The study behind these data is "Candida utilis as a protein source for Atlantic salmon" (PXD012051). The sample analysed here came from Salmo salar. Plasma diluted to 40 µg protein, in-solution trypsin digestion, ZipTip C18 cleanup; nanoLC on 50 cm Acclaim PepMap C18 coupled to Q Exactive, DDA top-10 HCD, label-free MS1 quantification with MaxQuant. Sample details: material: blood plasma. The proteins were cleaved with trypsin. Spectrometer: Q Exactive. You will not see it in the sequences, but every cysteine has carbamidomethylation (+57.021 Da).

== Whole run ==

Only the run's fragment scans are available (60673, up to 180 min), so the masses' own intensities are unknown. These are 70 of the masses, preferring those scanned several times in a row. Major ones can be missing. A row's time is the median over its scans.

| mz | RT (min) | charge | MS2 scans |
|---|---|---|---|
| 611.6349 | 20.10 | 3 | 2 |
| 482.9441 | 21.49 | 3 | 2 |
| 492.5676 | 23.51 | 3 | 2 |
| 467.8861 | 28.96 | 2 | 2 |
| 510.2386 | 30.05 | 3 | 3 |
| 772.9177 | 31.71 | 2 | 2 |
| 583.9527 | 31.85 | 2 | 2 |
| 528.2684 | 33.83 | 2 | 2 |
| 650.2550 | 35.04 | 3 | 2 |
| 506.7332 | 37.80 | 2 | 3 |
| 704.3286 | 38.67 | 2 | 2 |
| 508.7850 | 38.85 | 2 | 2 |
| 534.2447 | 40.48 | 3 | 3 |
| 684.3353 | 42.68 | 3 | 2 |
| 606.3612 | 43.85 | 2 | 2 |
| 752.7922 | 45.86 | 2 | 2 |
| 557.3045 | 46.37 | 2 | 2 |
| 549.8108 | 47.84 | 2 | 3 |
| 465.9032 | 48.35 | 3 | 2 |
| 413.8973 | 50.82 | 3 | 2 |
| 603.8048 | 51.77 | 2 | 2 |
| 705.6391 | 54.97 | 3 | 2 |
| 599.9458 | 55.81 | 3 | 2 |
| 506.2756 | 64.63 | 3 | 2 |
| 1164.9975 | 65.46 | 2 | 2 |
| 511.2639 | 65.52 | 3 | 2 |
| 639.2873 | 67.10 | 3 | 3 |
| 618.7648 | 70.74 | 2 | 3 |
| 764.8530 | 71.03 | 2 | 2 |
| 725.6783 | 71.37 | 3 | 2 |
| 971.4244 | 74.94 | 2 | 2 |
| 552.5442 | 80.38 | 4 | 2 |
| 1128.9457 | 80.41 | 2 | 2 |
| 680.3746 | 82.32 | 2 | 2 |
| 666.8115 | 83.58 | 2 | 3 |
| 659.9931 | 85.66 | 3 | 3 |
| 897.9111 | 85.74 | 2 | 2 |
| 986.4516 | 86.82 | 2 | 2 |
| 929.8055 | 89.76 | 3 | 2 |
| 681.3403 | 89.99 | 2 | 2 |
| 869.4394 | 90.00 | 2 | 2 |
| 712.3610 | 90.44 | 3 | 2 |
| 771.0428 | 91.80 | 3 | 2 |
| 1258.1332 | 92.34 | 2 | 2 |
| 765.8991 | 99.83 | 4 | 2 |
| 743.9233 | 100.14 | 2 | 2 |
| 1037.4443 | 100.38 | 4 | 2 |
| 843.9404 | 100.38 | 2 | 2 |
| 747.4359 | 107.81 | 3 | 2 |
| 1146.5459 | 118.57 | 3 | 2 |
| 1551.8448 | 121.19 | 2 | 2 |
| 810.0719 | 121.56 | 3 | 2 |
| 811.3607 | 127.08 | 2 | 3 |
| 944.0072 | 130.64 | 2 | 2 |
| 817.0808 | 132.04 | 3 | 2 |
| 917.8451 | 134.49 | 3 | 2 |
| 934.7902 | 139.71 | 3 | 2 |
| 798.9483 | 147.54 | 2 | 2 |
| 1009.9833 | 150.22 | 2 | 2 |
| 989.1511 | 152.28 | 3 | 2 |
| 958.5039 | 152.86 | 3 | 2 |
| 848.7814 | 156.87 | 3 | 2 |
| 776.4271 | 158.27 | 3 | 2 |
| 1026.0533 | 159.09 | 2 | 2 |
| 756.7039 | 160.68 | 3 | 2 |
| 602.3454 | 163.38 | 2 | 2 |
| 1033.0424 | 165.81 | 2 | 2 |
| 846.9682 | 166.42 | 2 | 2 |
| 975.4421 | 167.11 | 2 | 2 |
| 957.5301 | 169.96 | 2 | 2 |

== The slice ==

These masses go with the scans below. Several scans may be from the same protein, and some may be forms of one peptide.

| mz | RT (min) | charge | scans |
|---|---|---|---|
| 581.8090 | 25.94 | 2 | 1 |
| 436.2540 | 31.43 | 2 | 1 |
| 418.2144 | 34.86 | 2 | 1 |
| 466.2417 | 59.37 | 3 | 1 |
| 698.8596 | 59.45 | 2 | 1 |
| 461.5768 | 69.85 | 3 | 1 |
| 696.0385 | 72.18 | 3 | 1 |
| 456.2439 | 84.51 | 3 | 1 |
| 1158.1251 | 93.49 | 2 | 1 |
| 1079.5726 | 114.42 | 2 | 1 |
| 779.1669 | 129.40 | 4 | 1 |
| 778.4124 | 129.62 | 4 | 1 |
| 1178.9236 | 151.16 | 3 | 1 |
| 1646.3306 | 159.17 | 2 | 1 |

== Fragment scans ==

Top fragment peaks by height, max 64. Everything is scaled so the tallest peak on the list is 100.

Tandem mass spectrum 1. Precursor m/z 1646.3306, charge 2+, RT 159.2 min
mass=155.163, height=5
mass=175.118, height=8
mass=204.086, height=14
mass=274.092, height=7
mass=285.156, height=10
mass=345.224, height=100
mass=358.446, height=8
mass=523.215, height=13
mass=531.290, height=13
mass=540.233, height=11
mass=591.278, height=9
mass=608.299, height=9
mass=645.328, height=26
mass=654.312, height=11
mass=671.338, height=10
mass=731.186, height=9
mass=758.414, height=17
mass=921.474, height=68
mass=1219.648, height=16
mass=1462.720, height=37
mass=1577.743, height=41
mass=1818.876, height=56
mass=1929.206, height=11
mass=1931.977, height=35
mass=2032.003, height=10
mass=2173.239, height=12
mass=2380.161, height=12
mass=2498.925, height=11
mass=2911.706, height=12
Peak identities:
175.118  y1
285.156  b3
345.224  y3
531.290  y5
540.233  b6-18
645.328  y6
654.312  b7-17
671.338  b7
758.414  y7
921.474  y8
1219.648  y11
1462.720  y13
1577.743  y14
1818.876  y17
1931.977  y18
Candidate: GNIDGTILEYNAVLGALDNEANIYLNADGLR (prob. 0.90)
From: Apolipoprotein B-100 isoform X1 (apobb.1, A0A1S3M8X5)

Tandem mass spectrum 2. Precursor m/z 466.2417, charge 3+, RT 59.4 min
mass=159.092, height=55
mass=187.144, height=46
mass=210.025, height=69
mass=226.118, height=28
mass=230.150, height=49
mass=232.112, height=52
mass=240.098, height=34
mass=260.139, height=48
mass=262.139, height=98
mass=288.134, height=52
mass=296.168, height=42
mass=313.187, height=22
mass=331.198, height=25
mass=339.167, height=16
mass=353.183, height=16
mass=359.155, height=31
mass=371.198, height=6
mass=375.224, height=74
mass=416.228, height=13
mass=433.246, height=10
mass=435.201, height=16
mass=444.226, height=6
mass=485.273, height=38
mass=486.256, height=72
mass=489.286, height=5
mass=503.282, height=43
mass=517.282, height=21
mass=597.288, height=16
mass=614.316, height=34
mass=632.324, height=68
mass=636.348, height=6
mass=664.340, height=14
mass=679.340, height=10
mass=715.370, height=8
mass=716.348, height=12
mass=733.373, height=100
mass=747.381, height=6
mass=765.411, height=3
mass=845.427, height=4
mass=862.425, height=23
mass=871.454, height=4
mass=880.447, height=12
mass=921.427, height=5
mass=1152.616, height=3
Peak identities:
159.092  imm W
230.150  b2
260.139  internal-TW-28
262.139  y2
288.134  internal-TW
313.187  b3-18
331.198  b3
359.155  internal-TEQ
375.224  y3
416.228  internal-KTW
435.201  internal-TWF
485.273  y4-18
486.256  y4-17
503.282  y4
614.316  y5-18
632.324  y5
636.348  a5
664.340  b5
716.348  y6-17
733.373  y6
747.381  b6-18
862.425  y7-18
880.447  y7
Candidate: TKTWFTEQLDK (prob. 0.99)
From: Apolipoprotein C-I (APOC1, B5XE16)

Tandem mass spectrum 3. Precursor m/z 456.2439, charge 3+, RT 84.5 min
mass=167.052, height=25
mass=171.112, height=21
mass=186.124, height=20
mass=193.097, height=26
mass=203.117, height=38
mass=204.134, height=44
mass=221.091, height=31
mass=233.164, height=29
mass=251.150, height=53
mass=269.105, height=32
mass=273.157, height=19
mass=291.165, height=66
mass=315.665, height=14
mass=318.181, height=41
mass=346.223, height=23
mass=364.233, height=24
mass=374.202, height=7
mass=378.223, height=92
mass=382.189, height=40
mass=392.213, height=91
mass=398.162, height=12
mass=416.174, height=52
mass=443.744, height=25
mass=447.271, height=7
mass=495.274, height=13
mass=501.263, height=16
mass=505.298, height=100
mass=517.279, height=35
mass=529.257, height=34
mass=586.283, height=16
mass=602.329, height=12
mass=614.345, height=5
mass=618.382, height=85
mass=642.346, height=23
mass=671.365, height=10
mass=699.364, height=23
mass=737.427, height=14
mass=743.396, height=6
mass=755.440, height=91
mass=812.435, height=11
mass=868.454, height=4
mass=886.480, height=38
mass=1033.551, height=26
Peak identities:
171.112  internal-GI
186.124  y2-18
193.097  a2
204.134  y2
221.091  b2
251.150  internal-HL
269.105  internal-MH
273.157  y3-18
291.165  y3
318.181  internal-GIF
364.233  internal-HLI
374.202  y4-18
378.223  y7(2+)
382.189  internal-MHL
392.213  y4
416.174  internal-FMH
443.744  y8(2+)
495.274  internal-MHLI
505.298  y5
517.279  y9(2+)
529.257  internal-IFMH
602.329  y11(2+)
618.382  y6
737.427  y7-18
755.440  y7
886.480  y8
1033.551  y9
Candidate: YGIFMHLITSGK (prob. 0.99)
From: Apolipoprotein B-100 isoform X1 (apobb.1, A0A1S3M8X5)

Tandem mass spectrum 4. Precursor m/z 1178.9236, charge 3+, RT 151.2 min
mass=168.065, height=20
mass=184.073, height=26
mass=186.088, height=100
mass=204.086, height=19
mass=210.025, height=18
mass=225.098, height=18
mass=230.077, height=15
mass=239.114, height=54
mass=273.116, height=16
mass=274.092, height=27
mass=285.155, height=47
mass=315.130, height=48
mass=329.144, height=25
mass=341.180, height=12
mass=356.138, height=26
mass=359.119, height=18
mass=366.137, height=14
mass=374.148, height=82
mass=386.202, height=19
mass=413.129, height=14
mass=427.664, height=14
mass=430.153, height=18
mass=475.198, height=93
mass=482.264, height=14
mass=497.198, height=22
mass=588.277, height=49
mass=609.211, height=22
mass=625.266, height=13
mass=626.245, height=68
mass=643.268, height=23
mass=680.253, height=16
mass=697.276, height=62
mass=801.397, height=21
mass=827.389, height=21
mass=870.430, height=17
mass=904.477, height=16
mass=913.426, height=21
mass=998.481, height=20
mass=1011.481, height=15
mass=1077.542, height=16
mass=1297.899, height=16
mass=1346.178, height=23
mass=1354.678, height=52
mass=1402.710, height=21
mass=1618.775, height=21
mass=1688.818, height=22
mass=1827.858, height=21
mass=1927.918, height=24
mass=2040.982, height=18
Peak identities:
186.088  b2
225.098  internal-HS
230.077  internal-DN
239.114  internal-TH
285.155  b3
315.130  internal-NEA
329.144  internal-NVD
356.138  y3-18
359.119  internal-DNE
374.148  y3
386.202  internal-LTGN
430.153  internal-DNEA
475.198  y4
497.198  b5-17
588.277  y5
625.266  b6-18
626.245  b6-17
643.268  b6
697.276  b7-17
801.397  y7
827.389  b8
913.426  y16(2+)
1011.481  y18-18(2+)
1346.178  y25-17(2+)
1354.678  y25(2+)
1402.710  y26-17(2+)
1688.818  y15
Candidate: ANVDNEALGLTGNIILTHADLTMDIQNVITHSM (prob. 0.90)
From: Apolipoprotein B-100 isoform X1 (apobb.1, A0A1S3M8X5)

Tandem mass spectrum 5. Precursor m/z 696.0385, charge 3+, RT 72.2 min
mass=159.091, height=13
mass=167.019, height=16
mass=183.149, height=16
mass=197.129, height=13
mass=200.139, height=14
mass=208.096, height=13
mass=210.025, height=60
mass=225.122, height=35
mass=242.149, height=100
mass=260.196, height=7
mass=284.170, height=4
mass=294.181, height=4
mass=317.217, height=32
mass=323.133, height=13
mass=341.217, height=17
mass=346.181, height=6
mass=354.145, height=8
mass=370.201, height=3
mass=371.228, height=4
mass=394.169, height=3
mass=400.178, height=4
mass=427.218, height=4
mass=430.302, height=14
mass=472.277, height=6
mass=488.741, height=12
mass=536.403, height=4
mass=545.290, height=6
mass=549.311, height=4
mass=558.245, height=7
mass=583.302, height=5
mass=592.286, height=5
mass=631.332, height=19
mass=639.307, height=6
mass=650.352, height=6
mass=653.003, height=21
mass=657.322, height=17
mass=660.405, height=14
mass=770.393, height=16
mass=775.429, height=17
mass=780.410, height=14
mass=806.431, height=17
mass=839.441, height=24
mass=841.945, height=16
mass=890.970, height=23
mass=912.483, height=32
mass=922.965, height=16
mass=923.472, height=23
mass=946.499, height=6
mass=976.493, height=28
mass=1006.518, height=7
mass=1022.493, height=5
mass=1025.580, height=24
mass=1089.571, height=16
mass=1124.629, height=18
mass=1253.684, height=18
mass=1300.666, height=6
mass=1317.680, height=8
Peak identities:
225.122  b2-17
242.149  b2
260.196  y2
317.217  y3
341.217  b3
400.178  internal-VADN
430.302  y4
545.290  y9(2+)
660.405  y6-64
775.429  y7-64
780.410  y13(2+)
839.441  y7
976.493  y8
1025.580  y9-64
1089.571  y9
1253.684  y11-64
1300.666  y11-17
1317.680  y11
Candidate: LQVADNKEVLHDM[+15.9949]FLGLK (prob. 0.99)
From: Apolipoprotein B-100 isoform X1 (apobb.1, A0A1S3M8X5)

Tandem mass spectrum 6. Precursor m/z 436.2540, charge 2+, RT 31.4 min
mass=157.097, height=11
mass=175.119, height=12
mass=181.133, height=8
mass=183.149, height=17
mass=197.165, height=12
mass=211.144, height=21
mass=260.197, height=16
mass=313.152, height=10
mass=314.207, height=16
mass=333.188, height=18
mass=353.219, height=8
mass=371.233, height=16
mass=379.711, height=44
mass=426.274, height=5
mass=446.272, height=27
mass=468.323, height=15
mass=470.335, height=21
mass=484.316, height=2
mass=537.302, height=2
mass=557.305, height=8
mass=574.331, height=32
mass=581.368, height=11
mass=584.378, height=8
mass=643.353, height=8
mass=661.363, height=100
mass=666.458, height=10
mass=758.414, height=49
Peak identities:
175.119  y1
183.149  a2
211.144  b2
313.152  internal-PSQ
333.188  y3
379.711  y7(2+)
446.272  y4
557.305  y5-17
574.331  y5
643.353  y6-18
661.363  y6
758.414  y7
Candidate: IPSQLSAR (prob. 0.99)
From: Apolipoprotein B-100 isoform X1 (apobb.1, A0A1S3M8X5)

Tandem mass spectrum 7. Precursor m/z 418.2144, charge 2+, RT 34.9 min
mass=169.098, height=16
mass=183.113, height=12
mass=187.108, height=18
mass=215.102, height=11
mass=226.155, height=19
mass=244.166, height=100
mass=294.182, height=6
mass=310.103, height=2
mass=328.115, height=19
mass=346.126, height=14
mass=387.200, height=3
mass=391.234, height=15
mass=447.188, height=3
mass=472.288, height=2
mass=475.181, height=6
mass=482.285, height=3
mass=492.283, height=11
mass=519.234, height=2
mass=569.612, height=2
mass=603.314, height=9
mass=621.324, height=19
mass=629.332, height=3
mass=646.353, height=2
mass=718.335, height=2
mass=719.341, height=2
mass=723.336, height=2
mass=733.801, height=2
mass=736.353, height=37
Peak identities:
187.108  a2
215.102  b2
226.155  y2-18
244.166  y2
328.115  internal-DET-18
346.126  internal-DET
391.234  y3
492.283  y4
603.314  y5-18
621.324  y5
718.335  y6-18
736.353  y6
Candidate: VDETFPK (prob. 0.99)
From: Apolipoprotein C-I (APOC1, B5XE16)

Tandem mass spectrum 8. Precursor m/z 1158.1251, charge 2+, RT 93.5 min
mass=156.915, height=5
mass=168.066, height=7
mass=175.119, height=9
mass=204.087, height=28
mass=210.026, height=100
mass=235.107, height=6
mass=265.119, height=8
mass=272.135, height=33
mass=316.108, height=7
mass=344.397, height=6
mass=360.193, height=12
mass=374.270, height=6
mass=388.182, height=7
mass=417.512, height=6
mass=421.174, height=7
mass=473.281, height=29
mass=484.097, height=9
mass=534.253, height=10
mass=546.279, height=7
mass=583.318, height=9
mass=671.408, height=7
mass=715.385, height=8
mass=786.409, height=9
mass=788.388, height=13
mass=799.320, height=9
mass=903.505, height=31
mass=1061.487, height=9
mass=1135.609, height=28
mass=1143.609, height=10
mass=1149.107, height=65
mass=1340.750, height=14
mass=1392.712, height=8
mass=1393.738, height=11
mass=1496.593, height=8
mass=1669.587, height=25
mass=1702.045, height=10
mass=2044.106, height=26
Peak identities:
175.119  y1
272.135  b2
473.281  y4
786.409  b8
1149.107  p-17(2+)
1340.750  y13
Candidate: RDGVSASISTPSTGLLGLELQGR via the M+1 peak (prob. 0.90)
From: Apolipoprotein B-100 isoform X1 (apobb.1, A0A1S3M8X5)

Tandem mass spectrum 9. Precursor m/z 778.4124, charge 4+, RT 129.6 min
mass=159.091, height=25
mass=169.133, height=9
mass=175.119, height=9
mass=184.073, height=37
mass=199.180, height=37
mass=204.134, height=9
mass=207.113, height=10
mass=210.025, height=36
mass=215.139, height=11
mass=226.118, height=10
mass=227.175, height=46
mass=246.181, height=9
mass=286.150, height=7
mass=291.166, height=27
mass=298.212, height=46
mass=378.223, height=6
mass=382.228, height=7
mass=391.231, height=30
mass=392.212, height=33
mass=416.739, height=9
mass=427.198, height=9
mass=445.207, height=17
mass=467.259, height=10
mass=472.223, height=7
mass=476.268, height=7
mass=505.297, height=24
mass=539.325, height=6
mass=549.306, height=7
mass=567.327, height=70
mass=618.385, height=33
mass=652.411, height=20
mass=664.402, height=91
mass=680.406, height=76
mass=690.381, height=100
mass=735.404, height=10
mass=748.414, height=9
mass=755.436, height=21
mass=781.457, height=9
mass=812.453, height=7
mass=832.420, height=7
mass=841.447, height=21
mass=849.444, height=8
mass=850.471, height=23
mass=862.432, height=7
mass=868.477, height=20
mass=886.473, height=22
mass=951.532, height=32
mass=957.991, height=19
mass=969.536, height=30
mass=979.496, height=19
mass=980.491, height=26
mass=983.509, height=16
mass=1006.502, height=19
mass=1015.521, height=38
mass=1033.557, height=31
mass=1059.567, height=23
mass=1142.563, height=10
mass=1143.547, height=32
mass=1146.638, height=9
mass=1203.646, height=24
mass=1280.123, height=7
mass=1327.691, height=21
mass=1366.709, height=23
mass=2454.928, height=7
Compared with scan 3, the neutral mass is about 1743.91 Da heavier. The peaks in common include scan 3's y3, y4, y5, y6, y7, y7(2+), y8 and y9.
Peak identities:
199.180  internal-LI-28
204.134  y2
215.139  internal-IT
227.175  internal-LI
286.150  b2
291.166  y3
378.223  y7(2+)
382.228  b7-18(2+)
391.231  b7(2+)
392.212  y4
476.268  b9-18(2+)
505.297  y5
539.325  a5
549.306  b5-18
567.327  b5
618.385  y6
652.411  a6
680.406  b6
755.436  y7
781.457  b7
832.420  y15-17(2+)
850.471  b8-18
868.477  b8
886.473  y8
951.532  b9-18
957.991  y17(2+)
969.536  b9
1006.502  y18-17(2+)
1015.521  y9-18
1033.557  y9
1146.638  y10
1203.646  y11
1366.709  y12
Candidate: ERLPAITSTLNSFADKYGIFMHLITSGK (prob. 0.99)
From: Apolipoprotein B-100 isoform X1 (apobb.1, A0A1S3M8X5)

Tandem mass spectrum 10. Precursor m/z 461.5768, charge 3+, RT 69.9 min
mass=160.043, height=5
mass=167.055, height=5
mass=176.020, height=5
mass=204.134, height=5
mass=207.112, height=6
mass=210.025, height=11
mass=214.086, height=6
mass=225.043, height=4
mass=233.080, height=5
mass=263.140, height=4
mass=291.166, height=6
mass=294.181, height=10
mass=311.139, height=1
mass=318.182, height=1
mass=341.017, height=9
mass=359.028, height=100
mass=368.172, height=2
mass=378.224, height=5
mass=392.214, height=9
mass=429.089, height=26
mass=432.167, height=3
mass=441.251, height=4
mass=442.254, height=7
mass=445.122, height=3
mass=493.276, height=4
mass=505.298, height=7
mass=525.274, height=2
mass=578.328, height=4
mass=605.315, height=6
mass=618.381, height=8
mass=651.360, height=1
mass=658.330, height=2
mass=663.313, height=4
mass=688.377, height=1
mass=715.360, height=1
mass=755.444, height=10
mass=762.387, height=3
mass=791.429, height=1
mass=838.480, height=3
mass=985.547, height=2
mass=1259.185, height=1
Against scan 3, this peptide measures about 16.00 Da heavier. The peaks in common include scan 3's y2, y3, y4, y5, y6, y7 and y7(2+). Shifted by that mass, divided by the ion's charge: scan 3's y9(2+) to 525.274.
Peak identities:
204.134  y2
291.166  y3
378.224  y7(2+)
392.214  y4
493.276  y9-64(2+)
505.298  y5
525.274  y9(2+)
618.381  y6
755.444  y7
838.480  y8-64
985.547  y9-64
Candidate: YGIFM[+15.9949]HLITSGK (prob. 0.99)
From: Apolipoprotein B-100 isoform X1 (apobb.1, A0A1S3M8X5)

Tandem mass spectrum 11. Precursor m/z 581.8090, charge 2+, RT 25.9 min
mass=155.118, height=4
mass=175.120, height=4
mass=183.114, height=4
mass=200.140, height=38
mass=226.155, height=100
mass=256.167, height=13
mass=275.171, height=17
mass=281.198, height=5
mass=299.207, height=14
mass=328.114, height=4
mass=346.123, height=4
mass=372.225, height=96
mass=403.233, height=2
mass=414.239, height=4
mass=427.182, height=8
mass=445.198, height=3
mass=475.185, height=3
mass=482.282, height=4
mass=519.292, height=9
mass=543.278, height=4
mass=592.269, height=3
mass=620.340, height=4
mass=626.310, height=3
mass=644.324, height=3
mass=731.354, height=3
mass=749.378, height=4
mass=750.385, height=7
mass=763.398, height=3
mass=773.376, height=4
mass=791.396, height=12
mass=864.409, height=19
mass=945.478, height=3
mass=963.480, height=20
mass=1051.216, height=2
Peak identities:
183.114  b2-17
200.140  b2
226.155  internal-PK
275.171  y2
281.198  b3-18
299.207  b3
328.114  internal-DET-18
346.123  internal-DET
372.225  y3
414.239  b4
519.292  y4
543.278  b5
620.340  y5
626.310  b6-18
644.324  b6
749.378  y6
763.398  a7
773.376  b7-18
791.396  b7
864.409  y7
945.478  y8-18
963.480  y8
Candidate: AKVDETFPKQ (prob. 0.99)
From: Apolipoprotein C-I (APOC1, B5XE16)

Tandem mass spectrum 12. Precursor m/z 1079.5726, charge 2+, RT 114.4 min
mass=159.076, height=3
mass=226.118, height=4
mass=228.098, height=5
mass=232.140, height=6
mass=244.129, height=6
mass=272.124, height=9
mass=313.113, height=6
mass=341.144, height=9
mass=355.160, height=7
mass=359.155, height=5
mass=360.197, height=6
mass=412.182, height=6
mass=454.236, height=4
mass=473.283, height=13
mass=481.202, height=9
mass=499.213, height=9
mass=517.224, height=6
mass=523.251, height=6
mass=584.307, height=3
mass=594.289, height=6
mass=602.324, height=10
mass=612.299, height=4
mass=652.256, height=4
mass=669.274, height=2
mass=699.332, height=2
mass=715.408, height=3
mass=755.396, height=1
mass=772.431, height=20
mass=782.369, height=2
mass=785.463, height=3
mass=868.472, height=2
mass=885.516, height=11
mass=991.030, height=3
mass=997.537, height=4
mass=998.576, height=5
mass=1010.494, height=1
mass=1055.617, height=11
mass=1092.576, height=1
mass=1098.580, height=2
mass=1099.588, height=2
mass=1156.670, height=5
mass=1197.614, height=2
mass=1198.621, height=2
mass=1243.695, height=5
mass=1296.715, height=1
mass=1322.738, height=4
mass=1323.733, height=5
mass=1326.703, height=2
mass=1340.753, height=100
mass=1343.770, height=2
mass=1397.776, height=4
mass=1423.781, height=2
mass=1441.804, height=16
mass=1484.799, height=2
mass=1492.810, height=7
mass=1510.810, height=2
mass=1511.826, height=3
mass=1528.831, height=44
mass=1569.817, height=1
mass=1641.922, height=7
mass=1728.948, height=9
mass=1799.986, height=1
Peak identities:
159.076  internal-SA
232.140  y2
244.129  a3
272.124  b3
341.144  b4-18
359.155  b4
360.197  y3
412.182  b5-18
473.283  y4
499.213  b6-18
517.224  b6
602.324  y5
612.299  b7-18
699.332  b8-18
715.408  y6
755.396  y7-17
772.431  y7
885.516  y8
1055.617  y10
1156.670  y11
1243.695  y12
1322.738  y13-18
1323.733  y13-17
1340.753  y13
1423.781  y14-18
1441.804  y14
1510.810  y15-18
1511.826  y15-18 13C
1528.831  y15
1641.922  y16
1728.948  y17
1799.986  y18
Candidate: DGVSASISTPSTGLLGLELQGR (prob. 0.99)
From: Apolipoprotein B-100 isoform X1 (apobb.1, A0A1S3M8X5)

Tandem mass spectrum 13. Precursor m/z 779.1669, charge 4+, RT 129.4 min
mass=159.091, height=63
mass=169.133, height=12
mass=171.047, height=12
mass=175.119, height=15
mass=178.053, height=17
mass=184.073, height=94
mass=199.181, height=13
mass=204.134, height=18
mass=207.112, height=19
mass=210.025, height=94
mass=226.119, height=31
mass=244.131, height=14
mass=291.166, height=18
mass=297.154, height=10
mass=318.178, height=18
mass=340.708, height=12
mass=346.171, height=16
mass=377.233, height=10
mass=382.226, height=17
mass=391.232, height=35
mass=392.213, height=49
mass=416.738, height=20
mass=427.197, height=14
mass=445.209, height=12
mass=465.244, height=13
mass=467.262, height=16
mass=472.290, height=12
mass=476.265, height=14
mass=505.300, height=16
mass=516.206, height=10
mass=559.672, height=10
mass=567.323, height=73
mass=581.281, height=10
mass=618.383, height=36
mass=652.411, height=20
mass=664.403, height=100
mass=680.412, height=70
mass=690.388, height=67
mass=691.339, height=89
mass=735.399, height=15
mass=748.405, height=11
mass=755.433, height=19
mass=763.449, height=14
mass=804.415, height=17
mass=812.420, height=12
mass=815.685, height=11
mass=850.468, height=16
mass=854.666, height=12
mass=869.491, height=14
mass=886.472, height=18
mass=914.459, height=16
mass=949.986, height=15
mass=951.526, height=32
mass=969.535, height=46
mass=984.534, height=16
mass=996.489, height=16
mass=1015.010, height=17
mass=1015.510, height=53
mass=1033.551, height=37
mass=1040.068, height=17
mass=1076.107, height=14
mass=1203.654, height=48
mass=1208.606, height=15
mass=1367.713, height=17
Peak identities:
204.134  y2
291.166  y3
318.178  internal-GIF
340.708  b6(2+)
382.226  b7-18(2+)
391.232  b7(2+)
392.213  y4
476.265  b9-18(2+)
505.300  y5
567.323  b5
618.383  y6
652.411  a6
680.412  b6
755.433  y7
763.449  b7-18
850.468  b8-18
886.472  y8
951.526  b9-18
969.535  b9
1015.010  y18(2+)
1015.510  y18(2+) 13C
1033.551  y9
1203.654  y11
Candidate: ERLPAITSTLNSFADKYGIFMHLITSGK via the M+3 peak (prob. 0.95)
From: Apolipoprotein B-100 isoform X1 (apobb.1, A0A1S3M8X5)

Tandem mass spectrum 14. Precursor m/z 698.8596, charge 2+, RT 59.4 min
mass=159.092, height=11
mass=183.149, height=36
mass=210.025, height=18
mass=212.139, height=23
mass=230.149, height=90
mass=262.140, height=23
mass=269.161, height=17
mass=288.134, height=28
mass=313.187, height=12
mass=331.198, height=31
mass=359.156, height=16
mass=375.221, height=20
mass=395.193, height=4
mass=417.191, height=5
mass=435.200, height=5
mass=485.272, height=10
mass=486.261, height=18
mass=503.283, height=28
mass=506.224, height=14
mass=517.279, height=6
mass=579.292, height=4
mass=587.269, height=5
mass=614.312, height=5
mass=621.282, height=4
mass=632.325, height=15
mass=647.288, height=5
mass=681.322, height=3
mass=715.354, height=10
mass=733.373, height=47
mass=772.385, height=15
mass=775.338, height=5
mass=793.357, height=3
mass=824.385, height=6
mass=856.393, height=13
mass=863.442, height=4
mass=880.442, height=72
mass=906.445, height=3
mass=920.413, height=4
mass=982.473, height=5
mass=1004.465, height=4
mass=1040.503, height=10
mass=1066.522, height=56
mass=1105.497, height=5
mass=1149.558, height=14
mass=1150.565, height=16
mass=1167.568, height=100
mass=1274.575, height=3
The same neutral mass as scan 2, in a different charge state and at about the same time. Recurring here: that scan's b2, b3, y2, y3, y4, y5, y6 and y7.
Peak identities:
159.092  imm W
212.139  b2-18
230.149  b2
262.140  y2
288.134  internal-TW
313.187  b3-18
331.198  b3
359.156  internal-TEQ
375.221  y3
417.191  internal-TWF-18
435.200  internal-TWF
485.272  y4-18
486.261  y4-17
503.283  y4
506.224  internal-FTEQ
517.279  b4
614.312  y5-18
632.325  y5
733.373  y6
880.442  y7
1066.522  y8
1149.558  y9-18
1150.565  y9-18 13C
1167.568  y9
Candidate: TKTWFTEQLDK (prob. 0.99)
From: Apolipoprotein C-I (APOC1, B5XE16)

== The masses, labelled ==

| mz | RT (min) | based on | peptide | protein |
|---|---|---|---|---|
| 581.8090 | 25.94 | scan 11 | AKVDETFPKQ | APOC1 |
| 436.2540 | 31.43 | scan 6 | IPSQLSAR | apobb.1 |
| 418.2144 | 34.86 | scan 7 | VDETFPK | APOC1 |
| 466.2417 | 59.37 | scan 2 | TKTWFTEQLDK | APOC1 |
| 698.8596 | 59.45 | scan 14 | TKTWFTEQLDK | APOC1 |
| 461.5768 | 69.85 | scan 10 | YGIFM[+15.9949]HLITSGK | apobb.1 |
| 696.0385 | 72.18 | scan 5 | LQVADNKEVLHDM[+15.9949]FLGLK | apobb.1 |
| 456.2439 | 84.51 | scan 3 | YGIFMHLITSGK | apobb.1 |
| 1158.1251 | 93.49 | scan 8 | RDGVSASISTPSTGLLGLELQGR via the M+1 peak | apobb.1 |
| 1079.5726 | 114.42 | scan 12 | DGVSASISTPSTGLLGLELQGR | apobb.1 |
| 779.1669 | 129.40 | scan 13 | ERLPAITSTLNSFADKYGIFMHLITSGK via the M+3 peak | apobb.1 |
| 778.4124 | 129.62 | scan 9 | ERLPAITSTLNSFADKYGIFMHLITSGK | apobb.1 |
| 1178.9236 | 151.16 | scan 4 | ANVDNEALGLTGNIILTHADLTMDIQNVITHSM | apobb.1 |
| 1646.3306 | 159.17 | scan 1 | GNIDGTILEYNAVLGALDNEANIYLNADGLR | apobb.1 |

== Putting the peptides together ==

- Scans 1, 3, 4, 5, 6, 8, 9, 10, 12 and 13: 8 peptides of Apolipoprotein B-100 isoform X1 (apobb.1, A0A1S3M8X5). These scans cover residues 3189-3219, 3377-3409, 3444-3474 and 3504-3549 of its 3630 residues.
- Scans 2, 7, 11 and 14: 3 peptides of Apolipoprotein C-I (APOC1, B5XE16). These scans cover residues 65-75 and 78-87 of its 88 residues.